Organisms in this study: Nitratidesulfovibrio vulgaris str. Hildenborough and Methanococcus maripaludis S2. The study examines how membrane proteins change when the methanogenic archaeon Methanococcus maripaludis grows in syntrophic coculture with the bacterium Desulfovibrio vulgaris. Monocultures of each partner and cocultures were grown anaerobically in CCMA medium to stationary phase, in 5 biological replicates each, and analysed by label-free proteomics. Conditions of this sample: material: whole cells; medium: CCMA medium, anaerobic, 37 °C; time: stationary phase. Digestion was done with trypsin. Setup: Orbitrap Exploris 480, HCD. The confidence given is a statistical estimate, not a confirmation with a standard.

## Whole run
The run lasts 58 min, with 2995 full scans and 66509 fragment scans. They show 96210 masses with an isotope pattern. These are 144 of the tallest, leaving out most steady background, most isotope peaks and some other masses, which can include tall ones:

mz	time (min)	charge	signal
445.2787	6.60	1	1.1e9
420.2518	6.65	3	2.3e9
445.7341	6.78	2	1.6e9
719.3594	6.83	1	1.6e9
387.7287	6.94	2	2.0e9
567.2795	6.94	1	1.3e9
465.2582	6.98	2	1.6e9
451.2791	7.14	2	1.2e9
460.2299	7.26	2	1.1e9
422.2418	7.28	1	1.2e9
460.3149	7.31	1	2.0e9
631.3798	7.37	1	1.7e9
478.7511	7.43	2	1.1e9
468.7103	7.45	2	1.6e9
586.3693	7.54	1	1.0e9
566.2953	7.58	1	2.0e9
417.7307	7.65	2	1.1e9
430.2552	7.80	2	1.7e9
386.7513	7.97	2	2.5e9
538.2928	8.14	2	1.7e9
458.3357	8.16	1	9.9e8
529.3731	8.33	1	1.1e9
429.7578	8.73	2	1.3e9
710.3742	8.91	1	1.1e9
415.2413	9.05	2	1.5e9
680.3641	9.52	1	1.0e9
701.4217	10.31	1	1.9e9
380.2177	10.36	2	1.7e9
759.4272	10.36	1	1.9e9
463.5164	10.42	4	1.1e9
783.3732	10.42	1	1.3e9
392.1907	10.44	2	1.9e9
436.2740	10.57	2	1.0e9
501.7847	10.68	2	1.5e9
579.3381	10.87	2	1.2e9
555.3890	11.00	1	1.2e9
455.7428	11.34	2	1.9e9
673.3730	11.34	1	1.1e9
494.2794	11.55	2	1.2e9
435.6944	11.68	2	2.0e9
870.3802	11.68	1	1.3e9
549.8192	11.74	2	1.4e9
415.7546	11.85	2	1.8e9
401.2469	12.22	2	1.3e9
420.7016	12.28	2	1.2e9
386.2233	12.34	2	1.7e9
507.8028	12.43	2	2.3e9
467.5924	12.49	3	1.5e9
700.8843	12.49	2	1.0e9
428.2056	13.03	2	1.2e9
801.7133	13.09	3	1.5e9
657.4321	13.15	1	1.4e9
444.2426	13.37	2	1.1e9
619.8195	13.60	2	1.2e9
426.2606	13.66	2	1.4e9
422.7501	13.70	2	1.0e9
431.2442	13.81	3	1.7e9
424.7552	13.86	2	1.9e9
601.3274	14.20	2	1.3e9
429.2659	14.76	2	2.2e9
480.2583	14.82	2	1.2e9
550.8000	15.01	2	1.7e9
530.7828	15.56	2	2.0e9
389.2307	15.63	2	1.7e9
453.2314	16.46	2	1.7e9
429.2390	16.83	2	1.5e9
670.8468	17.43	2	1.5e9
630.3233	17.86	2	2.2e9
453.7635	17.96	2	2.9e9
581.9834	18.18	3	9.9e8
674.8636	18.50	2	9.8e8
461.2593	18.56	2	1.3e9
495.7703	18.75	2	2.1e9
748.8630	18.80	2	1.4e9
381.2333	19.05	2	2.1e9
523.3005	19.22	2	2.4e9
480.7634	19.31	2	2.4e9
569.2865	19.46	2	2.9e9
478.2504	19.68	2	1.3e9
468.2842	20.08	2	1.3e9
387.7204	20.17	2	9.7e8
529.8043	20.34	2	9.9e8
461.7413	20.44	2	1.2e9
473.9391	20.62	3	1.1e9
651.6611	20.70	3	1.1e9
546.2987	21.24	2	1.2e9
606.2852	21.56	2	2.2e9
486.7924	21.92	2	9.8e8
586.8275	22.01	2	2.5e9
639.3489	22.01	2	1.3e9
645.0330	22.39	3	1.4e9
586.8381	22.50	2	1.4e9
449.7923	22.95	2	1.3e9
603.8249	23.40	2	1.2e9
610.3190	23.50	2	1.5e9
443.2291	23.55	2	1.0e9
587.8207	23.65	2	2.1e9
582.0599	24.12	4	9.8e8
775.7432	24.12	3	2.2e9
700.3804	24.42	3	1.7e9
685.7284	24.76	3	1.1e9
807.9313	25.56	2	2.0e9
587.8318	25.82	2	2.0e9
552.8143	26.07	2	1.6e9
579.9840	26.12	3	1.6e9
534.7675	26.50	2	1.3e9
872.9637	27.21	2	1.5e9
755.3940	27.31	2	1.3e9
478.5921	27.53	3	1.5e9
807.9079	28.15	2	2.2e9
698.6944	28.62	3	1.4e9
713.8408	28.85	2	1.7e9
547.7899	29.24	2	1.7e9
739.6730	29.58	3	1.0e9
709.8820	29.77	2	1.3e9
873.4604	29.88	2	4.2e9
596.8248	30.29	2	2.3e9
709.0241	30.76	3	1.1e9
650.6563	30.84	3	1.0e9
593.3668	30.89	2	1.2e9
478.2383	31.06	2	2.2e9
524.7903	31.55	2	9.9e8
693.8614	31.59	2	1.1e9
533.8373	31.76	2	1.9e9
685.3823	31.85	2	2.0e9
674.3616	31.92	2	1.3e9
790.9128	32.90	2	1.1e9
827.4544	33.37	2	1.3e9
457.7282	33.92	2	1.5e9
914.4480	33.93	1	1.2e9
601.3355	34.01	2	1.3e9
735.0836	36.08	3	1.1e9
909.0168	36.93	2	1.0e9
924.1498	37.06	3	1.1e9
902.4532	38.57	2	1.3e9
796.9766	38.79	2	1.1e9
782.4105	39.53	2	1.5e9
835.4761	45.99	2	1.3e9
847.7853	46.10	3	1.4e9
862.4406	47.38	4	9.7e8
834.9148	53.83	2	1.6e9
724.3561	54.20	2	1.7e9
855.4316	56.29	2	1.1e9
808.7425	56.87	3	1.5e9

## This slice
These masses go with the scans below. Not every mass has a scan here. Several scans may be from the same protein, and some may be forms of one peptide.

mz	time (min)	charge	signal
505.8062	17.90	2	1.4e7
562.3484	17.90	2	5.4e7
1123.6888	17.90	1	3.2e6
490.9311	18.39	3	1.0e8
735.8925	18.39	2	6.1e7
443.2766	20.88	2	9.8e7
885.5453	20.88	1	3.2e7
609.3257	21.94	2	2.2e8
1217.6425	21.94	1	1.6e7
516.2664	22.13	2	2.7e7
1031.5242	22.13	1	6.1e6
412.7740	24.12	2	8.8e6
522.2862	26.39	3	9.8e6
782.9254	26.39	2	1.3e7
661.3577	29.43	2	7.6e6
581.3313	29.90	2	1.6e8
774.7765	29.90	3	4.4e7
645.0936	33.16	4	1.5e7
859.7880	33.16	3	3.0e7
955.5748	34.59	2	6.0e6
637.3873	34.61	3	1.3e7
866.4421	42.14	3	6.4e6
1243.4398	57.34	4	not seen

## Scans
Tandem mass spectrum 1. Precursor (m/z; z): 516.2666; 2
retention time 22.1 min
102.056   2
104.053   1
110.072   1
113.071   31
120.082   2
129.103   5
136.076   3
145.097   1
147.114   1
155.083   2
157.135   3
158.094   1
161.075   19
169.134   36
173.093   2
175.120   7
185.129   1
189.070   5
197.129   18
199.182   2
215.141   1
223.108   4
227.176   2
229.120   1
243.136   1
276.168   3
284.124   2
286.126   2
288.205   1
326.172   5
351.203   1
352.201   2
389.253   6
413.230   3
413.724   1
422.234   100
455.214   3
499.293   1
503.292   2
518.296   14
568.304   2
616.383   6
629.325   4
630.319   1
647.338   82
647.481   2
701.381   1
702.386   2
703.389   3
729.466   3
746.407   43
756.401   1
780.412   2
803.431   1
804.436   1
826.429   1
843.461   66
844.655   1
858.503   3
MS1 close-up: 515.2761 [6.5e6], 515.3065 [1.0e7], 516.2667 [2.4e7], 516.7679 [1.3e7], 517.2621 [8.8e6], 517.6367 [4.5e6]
What it could be: {"GMPVEELTR": 0.99}
Source protein: Large ribosomal subunit protein uL10 (rplJ, Q727C9, Nitratidesulfovibrio vulgaris)
Fragment matches: [(102.056, "Imm-E"), (104.053, "Imm-M"), (158.094, "y1-17"), (161.075, "a2"), (169.134, "internal PV-28"), (175.120, "y1"), (189.070, "b2"), (197.129, "internal PV"), (215.141, "internal LT"), (229.120, "internal VE"), (243.136, "internal EL"), (276.168, "y2"), (286.126, "b3"), (326.172, "internal PVE"), (389.253, "y3"), (413.230, "y7-18^2"), (413.724, "y7-17^2"), (422.234, "y7^2"), (455.214, "internal PVEE"), (518.296, "y4"), (568.304, "internal PVEEL"), (629.325, "y5-18"), (647.338, "y5"), (746.407, "y6"), (826.429, "y7-17"), (843.461, "y7")]

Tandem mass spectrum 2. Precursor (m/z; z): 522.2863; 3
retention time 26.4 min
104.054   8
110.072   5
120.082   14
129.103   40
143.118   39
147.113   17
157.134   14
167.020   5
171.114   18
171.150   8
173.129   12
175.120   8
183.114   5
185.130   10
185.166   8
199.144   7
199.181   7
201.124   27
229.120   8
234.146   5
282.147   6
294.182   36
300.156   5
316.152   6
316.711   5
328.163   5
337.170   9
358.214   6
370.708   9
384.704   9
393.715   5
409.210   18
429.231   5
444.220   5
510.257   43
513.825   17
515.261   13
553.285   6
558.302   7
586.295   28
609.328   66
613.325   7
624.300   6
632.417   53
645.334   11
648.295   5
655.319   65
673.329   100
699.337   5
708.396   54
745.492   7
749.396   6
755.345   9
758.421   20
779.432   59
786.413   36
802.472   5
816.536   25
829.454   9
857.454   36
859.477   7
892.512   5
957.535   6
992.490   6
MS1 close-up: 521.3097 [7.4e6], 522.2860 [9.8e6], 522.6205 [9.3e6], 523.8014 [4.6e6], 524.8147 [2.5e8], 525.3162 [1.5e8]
What it could be: {"SRAEAASIAVVTDFK": 0.99}
Source protein: Large ribosomal subunit protein uL10 (rplJ, Q727C9, Nitratidesulfovibrio vulgaris)
Fragment matches: [(120.082, "Imm-F"), (129.103, "y1-18"), (143.118, "internal AV-28"), (147.113, "y1"), (157.134, "internal IA-28"), (171.114, "internal AV"), (171.150, "internal VV-28"), (173.129, "internal SI-28"), (183.114, "internal SI-18"), (185.130, "internal IA"), (199.144, "internal VV"), (201.124, "internal SI"), (294.182, "y2"), (316.152, "internal VTD"), (328.163, "b7-18^2"), (337.170, "b7^2"), (384.704, "b8-18^2"), (393.715, "b8^2"), (409.210, "y3"), (429.231, "b9^2"), (444.220, "b4"), (510.257, "y4"), (515.261, "b5"), (558.302, "a6"), (586.295, "b6"), (609.328, "y5"), (645.334, "a7"), (655.319, "b7-18"), (673.329, "b7"), (708.396, "y6"), (758.421, "a8"), (779.432, "y7"), (786.413, "b8"), (829.454, "a9"), (857.454, "b9"), (892.512, "y8")]

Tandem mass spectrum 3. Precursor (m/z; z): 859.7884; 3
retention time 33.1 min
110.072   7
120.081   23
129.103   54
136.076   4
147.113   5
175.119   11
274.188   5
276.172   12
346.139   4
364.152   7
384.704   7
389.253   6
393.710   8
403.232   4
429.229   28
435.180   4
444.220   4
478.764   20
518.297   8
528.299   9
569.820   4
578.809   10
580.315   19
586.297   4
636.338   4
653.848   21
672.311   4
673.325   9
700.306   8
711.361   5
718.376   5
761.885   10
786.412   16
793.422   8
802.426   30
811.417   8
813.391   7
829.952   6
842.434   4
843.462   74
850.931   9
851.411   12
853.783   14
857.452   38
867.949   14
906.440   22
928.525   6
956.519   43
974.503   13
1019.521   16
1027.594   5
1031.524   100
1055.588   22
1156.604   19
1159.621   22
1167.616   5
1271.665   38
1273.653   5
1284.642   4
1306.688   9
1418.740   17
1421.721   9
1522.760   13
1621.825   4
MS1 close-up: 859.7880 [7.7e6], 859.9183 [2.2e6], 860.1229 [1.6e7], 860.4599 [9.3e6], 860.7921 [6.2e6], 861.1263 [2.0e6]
Against scan 2, the neutral mass is about 1012.51 Da heavier. The peaks in common include scan 2's b4, b6, b7, b8, b8^2, b9 and b9^2. Moved by the same mass: that scan's y1 to 1159.621 (y10 here), y2 to 1306.688 (y11 here), y3 to 1421.721 (y12 here), y4 to 1522.760 (y13 here), y5 to 1621.825 (y14 here).
What it could be: {"SRAEAASIAVVTDFKGMPVEELTR": 0.99}
Source protein: Large ribosomal subunit protein uL10 (rplJ, Q727C9, Nitratidesulfovibrio vulgaris)
Fragment matches: [(120.081, "Imm-F"), (175.119, "y1"), (276.172, "y2"), (346.139, "internal TDF-18"), (364.152, "internal TDF"), (384.704, "b8-18^2"), (389.253, "y3"), (393.710, "b8^2"), (429.229, "b9^2"), (444.220, "b4"), (478.764, "b10^2"), (518.297, "y4"), (528.299, "b11^2"), (569.820, "b12-18^2"), (580.315, "y10^2"), (586.297, "b6"), (636.338, "b13^2"), (653.848, "y11^2"), (673.325, "b7"), (711.361, "y12^2"), (761.885, "y13^2"), (786.412, "b8"), (793.422, "b16-18^2"), (802.426, "b16^2"), (811.417, "y14^2"), (843.462, "y7"), (853.783, "p-18^3"), (857.452, "b9"), (867.949, "b17^2"), (928.525, "a10"), (956.519, "b10"), (974.503, "y8"), (1027.594, "a11"), (1031.524, "y9"), (1055.588, "b11"), (1159.621, "y10"), (1167.616, "y22^2"), (1271.665, "b13"), (1306.688, "y11"), (1418.740, "b14"), (1421.721, "y12"), (1522.760, "y13"), (1621.825, "y14")]

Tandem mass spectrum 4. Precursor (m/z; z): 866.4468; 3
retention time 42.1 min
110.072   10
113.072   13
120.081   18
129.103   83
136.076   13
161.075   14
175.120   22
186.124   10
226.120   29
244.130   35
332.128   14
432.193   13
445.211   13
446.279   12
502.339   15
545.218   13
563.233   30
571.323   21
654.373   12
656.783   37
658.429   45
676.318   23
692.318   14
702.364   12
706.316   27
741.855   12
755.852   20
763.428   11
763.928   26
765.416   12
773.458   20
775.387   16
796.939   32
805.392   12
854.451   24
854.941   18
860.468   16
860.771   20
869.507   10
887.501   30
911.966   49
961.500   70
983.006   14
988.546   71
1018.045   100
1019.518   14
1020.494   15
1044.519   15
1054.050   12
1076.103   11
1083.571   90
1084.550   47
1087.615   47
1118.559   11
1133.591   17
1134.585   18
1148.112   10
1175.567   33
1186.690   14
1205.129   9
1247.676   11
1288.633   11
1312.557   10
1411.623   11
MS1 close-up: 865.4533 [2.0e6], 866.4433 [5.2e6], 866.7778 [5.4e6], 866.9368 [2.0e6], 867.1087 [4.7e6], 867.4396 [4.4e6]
What it could be: unidentified

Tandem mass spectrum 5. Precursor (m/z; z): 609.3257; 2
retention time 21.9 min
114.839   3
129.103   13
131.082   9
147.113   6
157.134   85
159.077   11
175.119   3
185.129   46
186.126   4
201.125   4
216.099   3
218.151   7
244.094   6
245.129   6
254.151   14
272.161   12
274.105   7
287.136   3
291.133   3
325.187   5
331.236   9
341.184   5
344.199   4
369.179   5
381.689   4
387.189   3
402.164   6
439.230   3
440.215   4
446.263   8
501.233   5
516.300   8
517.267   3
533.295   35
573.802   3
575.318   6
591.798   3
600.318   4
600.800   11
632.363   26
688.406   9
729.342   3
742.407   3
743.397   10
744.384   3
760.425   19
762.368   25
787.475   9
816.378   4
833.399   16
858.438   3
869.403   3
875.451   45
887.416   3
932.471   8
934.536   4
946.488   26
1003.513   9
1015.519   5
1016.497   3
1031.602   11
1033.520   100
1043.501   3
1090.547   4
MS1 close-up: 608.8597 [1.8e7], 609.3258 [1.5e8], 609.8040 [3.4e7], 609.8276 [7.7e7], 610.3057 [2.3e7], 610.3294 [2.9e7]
What it could be: {"ALSADQVSDLAK": 0.99}
Source protein: Large ribosomal subunit protein uL10 (rplJ, Q727C9, Nitratidesulfovibrio vulgaris)
Fragment matches: [(129.103, "y1-18"), (131.082, "internal SA-28"), (147.113, "y1"), (157.134, "a2"), (159.077, "internal SA"), (185.129, "b2"), (201.125, "y2-17"), (218.151, "y2"), (244.094, "internal DQ"), (254.151, "b3-18"), (272.161, "b3"), (274.105, "internal SAD"), (325.187, "b4-18"), (331.236, "y3"), (387.189, "internal LSAD"), (402.164, "internal SADQ"), (440.215, "b5-18"), (446.263, "y4"), (517.267, "y10^2"), (533.295, "y5"), (573.802, "y11^2"), (600.318, "p-18^2"), (632.363, "y6"), (742.407, "y7-18"), (743.397, "y7-17"), (760.425, "y7"), (869.403, "b9-18"), (875.451, "y8"), (887.416, "b9"), (946.488, "y9"), (1015.519, "y10-18"), (1016.497, "y10-17"), (1033.520, "y10")]
Probable co-eluting peptide: QSAVAPEMMVR, charge 2, m/z 609.81; its peaks: y1 175.119, b2 216.099, b3 287.136, y6 762.368, y7 833.399, y8 932.471, y9 1003.513, y10 1090.547

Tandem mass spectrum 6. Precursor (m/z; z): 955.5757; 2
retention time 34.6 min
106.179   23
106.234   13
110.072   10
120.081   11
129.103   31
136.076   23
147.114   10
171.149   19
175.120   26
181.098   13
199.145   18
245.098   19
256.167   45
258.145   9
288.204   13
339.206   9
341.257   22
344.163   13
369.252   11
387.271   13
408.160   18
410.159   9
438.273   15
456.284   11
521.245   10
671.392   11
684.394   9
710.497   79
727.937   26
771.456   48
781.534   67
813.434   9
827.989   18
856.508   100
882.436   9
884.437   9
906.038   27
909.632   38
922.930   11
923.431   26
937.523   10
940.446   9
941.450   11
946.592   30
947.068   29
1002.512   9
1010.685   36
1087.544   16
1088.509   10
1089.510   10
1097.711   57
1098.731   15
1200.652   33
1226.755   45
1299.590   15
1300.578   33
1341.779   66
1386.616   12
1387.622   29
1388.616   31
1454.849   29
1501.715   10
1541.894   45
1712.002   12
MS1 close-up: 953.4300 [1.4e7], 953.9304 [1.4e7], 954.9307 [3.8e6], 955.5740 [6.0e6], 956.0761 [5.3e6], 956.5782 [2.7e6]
What it could be: {"VVGLSLDESTKAPILVLR": 0.99}
Source protein: BFN domain-containing protein (DVU_0983, Q72DE6, Nitratidesulfovibrio vulgaris)
Fragment matches: [(171.149, "a2"), (175.120, "y1"), (199.145, "b2"), (256.167, "b3"), (258.145, "internal GLS"), (288.204, "y2"), (341.257, "a4"), (369.252, "b4"), (387.271, "y3"), (438.273, "b5-18"), (456.284, "b5"), (671.392, "y12^2"), (684.394, "b7"), (710.497, "y6"), (727.937, "y13^2"), (771.456, "y14^2"), (781.534, "y7"), (813.434, "b8"), (827.989, "y15^2"), (856.508, "y16^2"), (906.038, "y17^2"), (909.632, "y8"), (947.068, "p-17^2"), (1010.685, "y9"), (1097.711, "y10"), (1200.652, "b12"), (1226.755, "y11"), (1341.779, "y12"), (1454.849, "y13"), (1541.894, "y14"), (1712.002, "y16")]

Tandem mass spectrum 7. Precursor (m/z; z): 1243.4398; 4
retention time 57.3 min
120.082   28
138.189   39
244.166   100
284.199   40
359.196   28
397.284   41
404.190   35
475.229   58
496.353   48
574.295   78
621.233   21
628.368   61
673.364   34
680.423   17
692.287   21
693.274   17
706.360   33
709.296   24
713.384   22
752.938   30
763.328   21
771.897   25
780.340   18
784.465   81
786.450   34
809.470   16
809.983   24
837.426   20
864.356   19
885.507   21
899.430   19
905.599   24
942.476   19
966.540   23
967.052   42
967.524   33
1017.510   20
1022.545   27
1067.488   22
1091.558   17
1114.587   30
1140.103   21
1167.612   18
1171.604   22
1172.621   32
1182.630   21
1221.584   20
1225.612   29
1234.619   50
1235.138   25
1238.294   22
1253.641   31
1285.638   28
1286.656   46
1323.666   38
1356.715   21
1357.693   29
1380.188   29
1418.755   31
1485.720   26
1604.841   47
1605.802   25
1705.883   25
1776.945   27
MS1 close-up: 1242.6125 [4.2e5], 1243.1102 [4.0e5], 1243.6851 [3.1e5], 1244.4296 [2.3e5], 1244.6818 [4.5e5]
What it could be: unknown

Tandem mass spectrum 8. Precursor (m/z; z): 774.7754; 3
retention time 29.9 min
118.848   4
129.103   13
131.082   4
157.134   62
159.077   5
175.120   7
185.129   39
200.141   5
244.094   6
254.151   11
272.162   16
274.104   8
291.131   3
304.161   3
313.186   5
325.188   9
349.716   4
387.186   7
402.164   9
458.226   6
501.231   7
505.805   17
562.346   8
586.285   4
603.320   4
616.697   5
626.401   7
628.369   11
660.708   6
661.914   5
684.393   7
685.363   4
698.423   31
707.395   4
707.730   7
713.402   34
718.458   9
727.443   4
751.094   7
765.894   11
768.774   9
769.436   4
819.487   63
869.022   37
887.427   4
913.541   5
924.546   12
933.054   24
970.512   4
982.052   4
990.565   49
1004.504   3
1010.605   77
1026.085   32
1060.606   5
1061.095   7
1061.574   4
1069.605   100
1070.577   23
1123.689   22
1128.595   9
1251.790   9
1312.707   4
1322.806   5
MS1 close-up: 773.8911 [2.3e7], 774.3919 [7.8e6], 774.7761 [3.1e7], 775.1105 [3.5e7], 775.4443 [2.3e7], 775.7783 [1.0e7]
Against scan 5, this peptide measures about 1104.67 Da heavier. The peaks in common include that scan's b2 and b3. Moved by the same mass, divided by the ion's charge: that scan's y1 to 1251.790 (y11 here), y10^2 to 1069.605 (y20^2 here).
What it could be: {"ALSADQVSDLAKLPSKPELLAR": 0.99}
Source protein: Large ribosomal subunit protein uL10 (rplJ, Q727C9, Nitratidesulfovibrio vulgaris)
Fragment matches: [(131.082, "internal SA-28"), (157.134, "a2"), (159.077, "internal SA"), (175.120, "y1"), (185.129, "b2"), (200.141, "internal AK"), (244.094, "internal DQ"), (254.151, "b3-18"), (272.162, "b3"), (274.104, "internal SAD"), (313.186, "internal PSK"), (325.188, "b4-18"), (349.716, "y6^2"), (387.186, "internal LSAD"), (402.164, "internal SADQ"), (458.226, "b5"), (505.805, "y9^2"), (562.346, "y10^2"), (586.285, "b6"), (626.401, "y11^2"), (661.914, "y12^2"), (684.393, "y19^3"), (685.363, "b7"), (698.423, "y6"), (713.402, "y20^3"), (718.458, "y13^2"), (751.094, "y21^3"), (768.774, "p-18^3"), (819.487, "y15^2"), (869.022, "y16^2"), (913.541, "y8"), (924.546, "y17-17^2"), (933.054, "y17^2"), (982.052, "y18-17^2"), (990.565, "y18^2"), (1010.605, "y9"), (1026.085, "y19^2"), (1060.606, "y20-18^2"), (1061.095, "y20-17^2"), (1069.605, "y20^2"), (1123.689, "y10"), (1251.790, "y11"), (1312.707, "b13")]

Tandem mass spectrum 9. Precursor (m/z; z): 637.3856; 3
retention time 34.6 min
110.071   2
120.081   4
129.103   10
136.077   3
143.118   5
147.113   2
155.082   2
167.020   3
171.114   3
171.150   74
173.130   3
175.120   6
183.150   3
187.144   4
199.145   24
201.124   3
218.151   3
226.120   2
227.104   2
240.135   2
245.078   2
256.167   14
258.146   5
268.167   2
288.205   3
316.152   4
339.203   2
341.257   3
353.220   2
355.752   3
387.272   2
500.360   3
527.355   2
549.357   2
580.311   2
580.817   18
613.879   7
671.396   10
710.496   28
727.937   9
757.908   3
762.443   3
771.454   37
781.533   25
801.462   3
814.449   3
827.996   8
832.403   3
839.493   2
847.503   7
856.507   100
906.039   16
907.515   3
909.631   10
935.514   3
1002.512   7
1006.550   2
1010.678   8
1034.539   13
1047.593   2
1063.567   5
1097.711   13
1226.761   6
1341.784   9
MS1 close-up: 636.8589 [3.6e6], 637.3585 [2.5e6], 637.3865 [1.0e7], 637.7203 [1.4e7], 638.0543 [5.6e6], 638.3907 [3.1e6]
Same neutral mass as scan 6, at another charge and at about the same time. Recurring here: scan 6's y11, y12, y12^2, y13^2, y14^2, y15^2, y16^2 and y17^2.
What it could be: {"VVGLSLDESTKAPILVLR": 0.99}
Source protein: BFN domain-containing protein (DVU_0983, Q72DE6, Nitratidesulfovibrio vulgaris)
Fragment matches: [(143.118, "internal GL-28"), (171.114, "internal GL"), (171.150, "a2"), (173.130, "internal LS-28"), (175.120, "y1"), (199.145, "b2"), (201.124, "internal LS"), (240.135, "internal GLS-18"), (245.078, "internal DE"), (256.167, "b3"), (258.146, "internal GLS"), (288.205, "y2"), (316.152, "internal SLD"), (355.752, "y6^2"), (387.272, "y3"), (500.360, "y4"), (549.357, "y10^2"), (613.879, "y11^2"), (671.396, "y12^2"), (710.496, "y6"), (727.937, "y13^2"), (762.443, "b15^2"), (771.454, "y14^2"), (781.533, "y7"), (827.996, "y15^2"), (847.503, "y16-18^2"), (856.507, "y16^2"), (906.039, "y17^2"), (909.631, "y8"), (1010.678, "y9"), (1097.711, "y10"), (1226.761, "y11"), (1341.784, "y12")]

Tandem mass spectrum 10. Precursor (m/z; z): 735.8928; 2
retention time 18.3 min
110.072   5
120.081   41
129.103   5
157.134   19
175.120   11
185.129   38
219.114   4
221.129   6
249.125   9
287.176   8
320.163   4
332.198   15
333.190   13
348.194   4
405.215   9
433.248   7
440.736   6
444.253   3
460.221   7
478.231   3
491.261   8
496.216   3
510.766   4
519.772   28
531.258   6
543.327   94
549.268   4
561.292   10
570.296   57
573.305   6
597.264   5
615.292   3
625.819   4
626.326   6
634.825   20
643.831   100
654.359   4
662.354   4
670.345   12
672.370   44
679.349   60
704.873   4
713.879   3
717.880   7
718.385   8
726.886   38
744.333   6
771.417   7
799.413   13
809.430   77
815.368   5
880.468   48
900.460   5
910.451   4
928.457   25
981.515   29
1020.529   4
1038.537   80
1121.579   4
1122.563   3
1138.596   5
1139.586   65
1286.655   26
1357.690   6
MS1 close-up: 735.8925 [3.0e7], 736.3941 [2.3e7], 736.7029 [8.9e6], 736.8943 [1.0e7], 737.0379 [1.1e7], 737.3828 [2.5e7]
What it could be: {"IAFTGTAHEPIGTR": 0.99}
Source protein: Large ribosomal subunit protein uL10 (rplJ, Q727C9, Nitratidesulfovibrio vulgaris)
Fragment matches: [(110.072, "Imm-H"), (120.081, "Imm-F"), (157.134, "a2"), (175.120, "y1"), (185.129, "b2"), (219.114, "internal AF"), (221.129, "internal FT-28"), (249.125, "internal FT"), (320.163, "internal AFT"), (332.198, "b3"), (333.190, "y3"), (405.215, "y7^2"), (433.248, "b4"), (440.736, "y8^2"), (491.261, "y9^2"), (510.766, "y10-18^2"), (519.772, "y10^2"), (543.327, "y5"), (561.292, "y11-18^2"), (570.296, "y11^2"), (573.305, "b6-18"), (634.825, "y12-18^2"), (643.831, "y12^2"), (654.359, "y6-18"), (662.354, "b7"), (670.345, "y13-18^2"), (672.370, "y6"), (679.349, "y13^2"), (726.886, "p-18^2"), (771.417, "a8"), (799.413, "b8"), (809.430, "y7"), (880.468, "y8"), (900.460, "a9"), (910.451, "b9-18"), (928.457, "b9"), (981.515, "y9"), (1020.529, "y10-18"), (1038.537, "y10"), (1121.579, "y11-18"), (1122.563, "y11-17"), (1138.596, "b11"), (1139.586, "y11"), (1286.655, "y12"), (1357.690, "y13")]

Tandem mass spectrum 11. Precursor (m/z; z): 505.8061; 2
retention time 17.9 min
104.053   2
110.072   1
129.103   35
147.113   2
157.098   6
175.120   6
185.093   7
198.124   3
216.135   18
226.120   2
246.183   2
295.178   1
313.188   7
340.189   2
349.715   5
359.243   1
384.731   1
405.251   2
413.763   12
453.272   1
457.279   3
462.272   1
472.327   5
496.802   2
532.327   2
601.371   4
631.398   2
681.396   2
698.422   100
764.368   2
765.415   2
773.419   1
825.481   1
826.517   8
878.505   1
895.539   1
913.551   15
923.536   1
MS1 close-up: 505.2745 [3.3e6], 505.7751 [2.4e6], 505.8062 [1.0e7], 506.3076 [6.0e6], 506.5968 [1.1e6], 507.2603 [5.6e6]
Relative to scan 8, the neutral mass is about 1311.71 Da lighter. Recurring here: scan 8's y1, y6, y6^2 and y8.
What it could be: {"PSKPELLAR": 0.99}
Source protein: Large ribosomal subunit protein uL10 (rplJ, Q727C9, Nitratidesulfovibrio vulgaris)
Fragment matches: [(157.098, "a2"), (175.120, "y1"), (185.093, "b2"), (198.124, "internal SK-18"), (216.135, "internal SK"), (295.178, "b3-18"), (313.188, "b3"), (340.189, "internal PEL"), (349.715, "y6^2"), (359.243, "y3"), (405.251, "y7-17^2"), (413.763, "y7^2"), (453.272, "internal PELL"), (457.279, "y8^2"), (472.327, "y4"), (496.802, "p-18^2"), (601.371, "y5"), (681.396, "y6-17"), (698.422, "y6"), (826.517, "y7"), (895.539, "y8-18"), (913.551, "y8")]

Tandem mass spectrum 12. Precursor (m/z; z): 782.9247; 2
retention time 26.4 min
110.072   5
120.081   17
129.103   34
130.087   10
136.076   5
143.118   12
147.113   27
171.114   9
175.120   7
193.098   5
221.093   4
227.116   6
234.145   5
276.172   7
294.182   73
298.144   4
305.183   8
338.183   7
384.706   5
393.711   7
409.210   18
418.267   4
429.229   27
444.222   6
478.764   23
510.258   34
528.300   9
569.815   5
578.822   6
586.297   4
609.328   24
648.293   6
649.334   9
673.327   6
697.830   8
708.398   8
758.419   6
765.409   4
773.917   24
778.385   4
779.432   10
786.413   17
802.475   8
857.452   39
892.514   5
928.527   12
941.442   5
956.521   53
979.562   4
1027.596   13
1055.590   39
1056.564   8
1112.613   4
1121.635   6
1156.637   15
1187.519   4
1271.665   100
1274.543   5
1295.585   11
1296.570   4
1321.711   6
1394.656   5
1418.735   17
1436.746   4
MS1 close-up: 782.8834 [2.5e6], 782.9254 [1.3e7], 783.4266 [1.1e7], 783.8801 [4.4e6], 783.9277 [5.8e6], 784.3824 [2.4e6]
The same neutral mass as scan 2, in a different charge state and at about the same time. The peaks in common include scan 2's y1, y2, y3, y4, y5, y6, y7 and y8.
What it could be: {"SRAEAASIAVVTDFK": 0.99}
Source protein: Large ribosomal subunit protein uL10 (rplJ, Q727C9, Nitratidesulfovibrio vulgaris)
Fragment matches: [(120.081, "Imm-F"), (129.103, "y1-18"), (130.087, "y1-17"), (143.118, "internal AV-28"), (147.113, "y1"), (171.114, "internal AV"), (227.116, "b2-17"), (276.172, "y2-18"), (294.182, "y2"), (384.706, "b8-18^2"), (393.711, "b8^2"), (409.210, "y3"), (429.229, "b9^2"), (444.222, "b4"), (478.764, "b10^2"), (510.258, "y4"), (528.300, "b11^2"), (569.815, "b12-18^2"), (578.822, "b12^2"), (586.297, "b6"), (609.328, "y5"), (673.327, "b7"), (708.398, "y6"), (758.419, "a8"), (773.917, "p-18^2"), (779.432, "y7"), (786.413, "b8"), (857.452, "b9"), (892.514, "y8"), (928.527, "a10"), (956.521, "b10"), (1027.596, "a11"), (1055.590, "b11"), (1121.635, "y11"), (1156.637, "b12"), (1271.665, "b13"), (1321.711, "y13"), (1418.735, "b14")]

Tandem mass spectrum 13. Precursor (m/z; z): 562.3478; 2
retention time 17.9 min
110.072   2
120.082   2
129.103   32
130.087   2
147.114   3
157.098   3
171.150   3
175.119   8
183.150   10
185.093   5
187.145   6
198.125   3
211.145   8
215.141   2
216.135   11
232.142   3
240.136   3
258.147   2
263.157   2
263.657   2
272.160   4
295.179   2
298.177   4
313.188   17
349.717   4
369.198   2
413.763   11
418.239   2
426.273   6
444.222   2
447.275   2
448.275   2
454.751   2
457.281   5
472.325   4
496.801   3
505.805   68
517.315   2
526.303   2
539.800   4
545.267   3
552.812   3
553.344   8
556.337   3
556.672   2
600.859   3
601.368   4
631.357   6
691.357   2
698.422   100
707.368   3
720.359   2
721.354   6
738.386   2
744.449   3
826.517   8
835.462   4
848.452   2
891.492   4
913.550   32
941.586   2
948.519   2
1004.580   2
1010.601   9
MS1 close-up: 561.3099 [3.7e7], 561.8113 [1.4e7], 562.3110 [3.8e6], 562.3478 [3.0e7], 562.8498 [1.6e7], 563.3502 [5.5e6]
Relative to scan 11, the neutral mass is about 113.08 Da heavier. The two peak together, so the shorter may have broken off the longer in the ion source. Shared peaks include scan 11's y4, y5, y6, y6^2, y7, y7^2, y8 and y8^2. Shifted by that mass: scan 11's b2 to 298.177 (b3 here), b3 to 426.273 (b4 here).
What it could be: {"LPSKPELLAR": 0.99}
Source protein: Large ribosomal subunit protein uL10 (rplJ, Q727C9, Nitratidesulfovibrio vulgaris)
Fragment matches: [(157.098, "internal PS-28"), (175.119, "y1"), (183.150, "a2"), (185.093, "internal PS"), (198.125, "internal SK-18"), (211.145, "b2"), (216.135, "internal SK"), (295.179, "internal PSK-18"), (298.177, "b3"), (313.188, "internal PSK"), (349.717, "y6^2"), (413.763, "y7^2"), (426.273, "b4"), (448.275, "y8-18^2"), (457.281, "y8^2"), (472.325, "y4"), (496.801, "y9-18^2"), (505.805, "y9^2"), (553.344, "p-18^2"), (601.368, "y5"), (698.422, "y6"), (826.517, "y7"), (913.550, "y8"), (1010.601, "y9")]

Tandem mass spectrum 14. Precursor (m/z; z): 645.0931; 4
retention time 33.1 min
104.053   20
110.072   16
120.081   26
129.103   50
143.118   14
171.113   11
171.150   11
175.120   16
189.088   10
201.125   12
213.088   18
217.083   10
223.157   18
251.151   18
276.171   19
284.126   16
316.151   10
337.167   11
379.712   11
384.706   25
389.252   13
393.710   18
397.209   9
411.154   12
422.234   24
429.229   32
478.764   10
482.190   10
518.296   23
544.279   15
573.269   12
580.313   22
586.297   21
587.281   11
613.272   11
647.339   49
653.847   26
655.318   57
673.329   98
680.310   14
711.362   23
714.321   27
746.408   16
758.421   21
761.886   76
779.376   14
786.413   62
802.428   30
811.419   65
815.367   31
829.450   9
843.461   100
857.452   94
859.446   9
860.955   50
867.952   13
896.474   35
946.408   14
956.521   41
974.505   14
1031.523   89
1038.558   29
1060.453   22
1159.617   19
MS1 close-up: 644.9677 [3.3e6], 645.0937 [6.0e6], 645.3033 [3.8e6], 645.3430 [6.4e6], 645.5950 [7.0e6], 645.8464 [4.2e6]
The same neutral mass as scan 3, in a different charge state and at about the same time. The peaks in common include that scan's y8, y9, y10, y10^2, y11^2, y12^2, y13^2 and y14^2.
What it could be: {"SRAEAASIAVVTDFKGMPVEELTR": 0.99}
Source protein: Large ribosomal subunit protein uL10 (rplJ, Q727C9, Nitratidesulfovibrio vulgaris)
Fragment matches: [(104.053, "Imm-M"), (120.081, "Imm-F"), (143.118, "internal AV-28"), (171.113, "internal AV"), (175.120, "y1"), (189.088, "internal TD-28"), (201.125, "internal SI"), (217.083, "internal TD"), (276.171, "y2"), (316.151, "internal VTD"), (337.167, "b7^2"), (384.706, "b8-18^2"), (389.252, "y3"), (393.710, "b8^2"), (422.234, "y7^2"), (429.229, "b9^2"), (478.764, "b10^2"), (518.296, "y4"), (580.313, "y10^2"), (586.297, "b6"), (647.339, "y5"), (653.847, "y11^2"), (655.318, "b7-18"), (673.329, "b7"), (711.362, "y12^2"), (746.408, "y6"), (758.421, "a8"), (761.886, "y13^2"), (786.413, "b8"), (802.428, "b16^2"), (811.419, "y14^2"), (843.461, "y7"), (857.452, "b9"), (860.955, "y15^2"), (867.952, "b17^2"), (896.474, "y16^2"), (956.521, "b10"), (974.505, "y8"), (1031.523, "y9"), (1038.558, "b11-17"), (1159.617, "y10")]

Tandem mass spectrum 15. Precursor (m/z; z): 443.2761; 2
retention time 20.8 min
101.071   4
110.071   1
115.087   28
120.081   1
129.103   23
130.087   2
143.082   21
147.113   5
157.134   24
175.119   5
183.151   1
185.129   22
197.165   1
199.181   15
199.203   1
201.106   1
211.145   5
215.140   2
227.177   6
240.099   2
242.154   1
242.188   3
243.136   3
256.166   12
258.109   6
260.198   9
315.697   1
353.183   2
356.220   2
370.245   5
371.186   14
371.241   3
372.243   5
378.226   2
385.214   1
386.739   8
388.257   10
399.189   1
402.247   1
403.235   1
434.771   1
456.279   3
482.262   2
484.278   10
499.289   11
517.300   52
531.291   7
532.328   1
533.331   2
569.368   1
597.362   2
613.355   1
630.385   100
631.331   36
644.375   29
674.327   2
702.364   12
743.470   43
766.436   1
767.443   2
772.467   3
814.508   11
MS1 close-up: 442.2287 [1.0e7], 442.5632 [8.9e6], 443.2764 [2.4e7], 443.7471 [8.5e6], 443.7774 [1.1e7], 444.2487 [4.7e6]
What it could be: {"AAIIEQLK": 0.99}
Source protein: Large ribosomal subunit protein uL10 (rplJ, Q727C9, Nitratidesulfovibrio vulgaris)
Fragment matches: [(101.071, "Imm-Q"), (115.087, "a2"), (129.103, "y1-18"), (130.087, "y1-17"), (143.082, "b2"), (147.113, "y1"), (157.134, "internal AI-28"), (185.129, "internal AI"), (199.181, "internal II-28"), (215.140, "internal IE-28"), (227.177, "internal II"), (240.099, "internal EQ-18"), (242.188, "y2-18"), (243.136, "internal IE"), (256.166, "b3"), (258.109, "internal EQ"), (260.198, "y2"), (315.697, "y5^2"), (356.220, "internal IIE"), (370.245, "y3-18"), (388.257, "y3"), (484.278, "internal IIEQ"), (499.289, "y4-18"), (517.300, "y4"), (613.355, "y5-17"), (630.385, "y5"), (743.470, "y6"), (814.508, "y7")]

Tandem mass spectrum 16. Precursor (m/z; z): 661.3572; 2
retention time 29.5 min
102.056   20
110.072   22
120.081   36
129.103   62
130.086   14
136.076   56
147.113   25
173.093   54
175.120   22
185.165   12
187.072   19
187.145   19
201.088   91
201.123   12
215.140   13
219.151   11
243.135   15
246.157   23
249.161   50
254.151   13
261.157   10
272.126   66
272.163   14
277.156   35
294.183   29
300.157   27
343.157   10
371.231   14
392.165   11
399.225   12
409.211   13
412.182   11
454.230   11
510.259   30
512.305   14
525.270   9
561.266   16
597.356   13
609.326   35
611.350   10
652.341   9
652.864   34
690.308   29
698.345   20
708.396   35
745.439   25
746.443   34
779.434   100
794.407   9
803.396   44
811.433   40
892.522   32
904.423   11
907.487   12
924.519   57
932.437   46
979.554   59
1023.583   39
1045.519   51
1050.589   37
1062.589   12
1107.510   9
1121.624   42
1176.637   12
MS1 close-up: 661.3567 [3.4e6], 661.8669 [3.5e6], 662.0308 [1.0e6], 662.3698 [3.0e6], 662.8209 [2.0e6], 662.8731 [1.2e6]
Compared with scan 12, the neutral mass is about 243.13 Da lighter. Shared peaks include that scan's y2, y3, y4, y5, y6, y7, y8 and y11. Moved by the same mass: scan 12's b4 to 201.088 (b2 here).
What it could be: {"AEAASIAVVTDFK": 0.99}
Source protein: Large ribosomal subunit protein uL10 (rplJ, Q727C9, Nitratidesulfovibrio vulgaris)
Fragment matches: [(102.056, "Imm-E"), (120.081, "Imm-F"), (129.103, "y1-18"), (130.086, "y1-17"), (147.113, "y1"), (173.093, "a2"), (201.088, "b2"), (201.123, "internal SI"), (254.151, "internal ASI-18"), (272.126, "b3"), (272.163, "internal ASI"), (277.156, "y2-17"), (294.183, "y2"), (371.231, "internal SIAV"), (409.211, "y3"), (412.182, "b5-18"), (510.259, "y4"), (525.270, "b6-18"), (609.326, "y5"), (708.396, "y6"), (779.434, "y7"), (892.522, "y8"), (979.554, "y9"), (1050.589, "y10"), (1121.624, "y11")]
Probable co-eluting peptide: LYLELEEADAR, charge 2, m/z 661.34; its peaks: y1 175.120, y2 246.157, y5 561.266, y6 690.308, y7 803.396, y8 932.437, y9 1045.519

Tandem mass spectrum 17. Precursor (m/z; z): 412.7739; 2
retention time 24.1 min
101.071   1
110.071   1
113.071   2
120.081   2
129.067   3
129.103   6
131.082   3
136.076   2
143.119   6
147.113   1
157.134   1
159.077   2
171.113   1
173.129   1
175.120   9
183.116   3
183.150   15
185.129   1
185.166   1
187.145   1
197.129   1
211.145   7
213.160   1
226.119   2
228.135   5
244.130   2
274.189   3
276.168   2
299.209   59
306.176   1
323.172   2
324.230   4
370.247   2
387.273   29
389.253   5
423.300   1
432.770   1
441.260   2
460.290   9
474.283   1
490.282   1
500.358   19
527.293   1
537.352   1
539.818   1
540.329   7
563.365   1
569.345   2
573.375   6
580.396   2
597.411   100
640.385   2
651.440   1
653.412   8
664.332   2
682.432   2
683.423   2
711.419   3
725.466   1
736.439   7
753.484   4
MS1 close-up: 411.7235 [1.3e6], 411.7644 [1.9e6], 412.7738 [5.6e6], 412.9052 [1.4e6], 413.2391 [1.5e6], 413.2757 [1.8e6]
What it could be: {"AGVPILVR": 0.99}
Source protein: BFN domain-containing protein (DVU_0983, Q72DE6, Nitratidesulfovibrio vulgaris)
Fragment matches: [(101.071, "a2"), (129.067, "b2"), (175.120, "y1"), (183.150, "internal PI-28"), (185.166, "internal LV-28"), (197.129, "internal VP"), (211.145, "internal PI"), (213.160, "internal LV"), (228.135, "b3"), (274.189, "y2"), (299.209, "y5^2"), (324.230, "internal PIL"), (370.247, "y3-17"), (387.273, "y3"), (423.300, "internal VPIL"), (500.358, "y4"), (597.411, "y5")]

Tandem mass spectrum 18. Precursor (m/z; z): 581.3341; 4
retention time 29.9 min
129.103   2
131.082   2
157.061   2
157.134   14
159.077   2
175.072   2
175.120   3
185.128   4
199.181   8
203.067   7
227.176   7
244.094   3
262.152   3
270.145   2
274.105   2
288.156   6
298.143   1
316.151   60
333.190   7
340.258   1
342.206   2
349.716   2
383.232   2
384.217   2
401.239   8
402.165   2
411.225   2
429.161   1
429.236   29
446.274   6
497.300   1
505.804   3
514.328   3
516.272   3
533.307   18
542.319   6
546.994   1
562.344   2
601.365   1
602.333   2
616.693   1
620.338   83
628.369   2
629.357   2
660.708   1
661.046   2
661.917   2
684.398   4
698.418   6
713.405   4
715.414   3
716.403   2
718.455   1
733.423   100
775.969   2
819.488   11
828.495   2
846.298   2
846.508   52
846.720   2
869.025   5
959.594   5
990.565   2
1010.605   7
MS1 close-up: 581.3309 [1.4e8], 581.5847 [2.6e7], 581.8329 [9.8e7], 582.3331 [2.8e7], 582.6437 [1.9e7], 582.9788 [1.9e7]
Same neutral mass as scan 8, in a different charge state and at about the same time. The peaks in common include that scan's y10^2, y12^2, y13^2, y15^2, y16^2, y18^2, y19^3 and y20^3.
What it could be: {"ALSADQVSDLAKLPSKPELLAR": 0.90}
Source protein: Large ribosomal subunit protein uL10 (rplJ, Q727C9, Nitratidesulfovibrio vulgaris)
Fragment matches: [(157.134, "a2"), (175.120, "y1"), (185.128, "b2"), (349.716, "y6^2"), (497.300, "y9-17^2"), (505.804, "y9^2"), (562.344, "y10^2"), (601.365, "y5"), (660.708, "y18^3"), (661.046, "y18^3 13C"), (661.917, "y12^2"), (684.398, "y19^3"), (698.418, "y6"), (713.405, "y20^3"), (718.455, "y13^2"), (775.969, "y14^2"), (819.488, "y15^2"), (869.025, "y16^2"), (990.565, "y18^2"), (1010.605, "y9")]
Probable co-eluting peptide: SDIILSSLASR, charge 2, m/z 581.33; its peaks: b2 203.067, y2 262.152, b3 316.151, y3 333.190, b4 429.236, y4 446.274, y5 533.307, b5 542.319, y6 620.338, b6 629.357, y7 733.423, y8 846.508, y9 959.594

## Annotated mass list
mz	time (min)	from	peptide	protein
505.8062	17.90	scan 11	PSKPELLAR	rplJ
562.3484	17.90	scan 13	LPSKPELLAR	rplJ
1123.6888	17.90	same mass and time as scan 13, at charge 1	LPSKPELLAR	rplJ
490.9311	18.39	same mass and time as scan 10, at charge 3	IAFTGTAHEPIGTR	rplJ
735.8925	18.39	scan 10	IAFTGTAHEPIGTR	rplJ
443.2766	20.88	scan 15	AAIIEQLK	rplJ
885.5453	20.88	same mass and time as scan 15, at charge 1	AAIIEQLK	rplJ
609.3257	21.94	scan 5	ALSADQVSDLAK	rplJ
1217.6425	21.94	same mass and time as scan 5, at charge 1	ALSADQVSDLAK	rplJ
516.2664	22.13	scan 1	GMPVEELTR	rplJ
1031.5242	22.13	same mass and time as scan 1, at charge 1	GMPVEELTR	rplJ
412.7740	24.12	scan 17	AGVPILVR	BFN domain-containing protein (Q72DE6)
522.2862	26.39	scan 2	SRAEAASIAVVTDFK	rplJ
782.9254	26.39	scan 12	SRAEAASIAVVTDFK	rplJ
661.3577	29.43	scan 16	AEAASIAVVTDFK	rplJ
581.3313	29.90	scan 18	ALSADQVSDLAKLPSKPELLAR	rplJ
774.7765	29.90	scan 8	ALSADQVSDLAKLPSKPELLAR	rplJ
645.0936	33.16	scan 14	SRAEAASIAVVTDFKGMPVEELTR	rplJ
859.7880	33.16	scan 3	SRAEAASIAVVTDFKGMPVEELTR	rplJ
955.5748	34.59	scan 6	VVGLSLDESTKAPILVLR	BFN domain-containing protein (Q72DE6)
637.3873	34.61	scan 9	VVGLSLDESTKAPILVLR	BFN domain-containing protein (Q72DE6)
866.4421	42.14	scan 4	no label	-
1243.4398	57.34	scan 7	no label	-

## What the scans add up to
- Scans 1, 2, 3, 5, 8, 10, 11, 12, 13, 14, 15, 16 and 18: 10 peptides of Large ribosomal subunit protein uL10 (rplJ, Q727C9, Nitratidesulfovibrio vulgaris). These scans cover residues 7-38, 60-73 and 115-136 of its 173 residues.
- Scans 6, 9 and 17: 2 peptides of BFN domain-containing protein (DVU_0983, Q72DE6, Nitratidesulfovibrio vulgaris). These scans cover residues 6-23 and 114-121 of its 181 residues.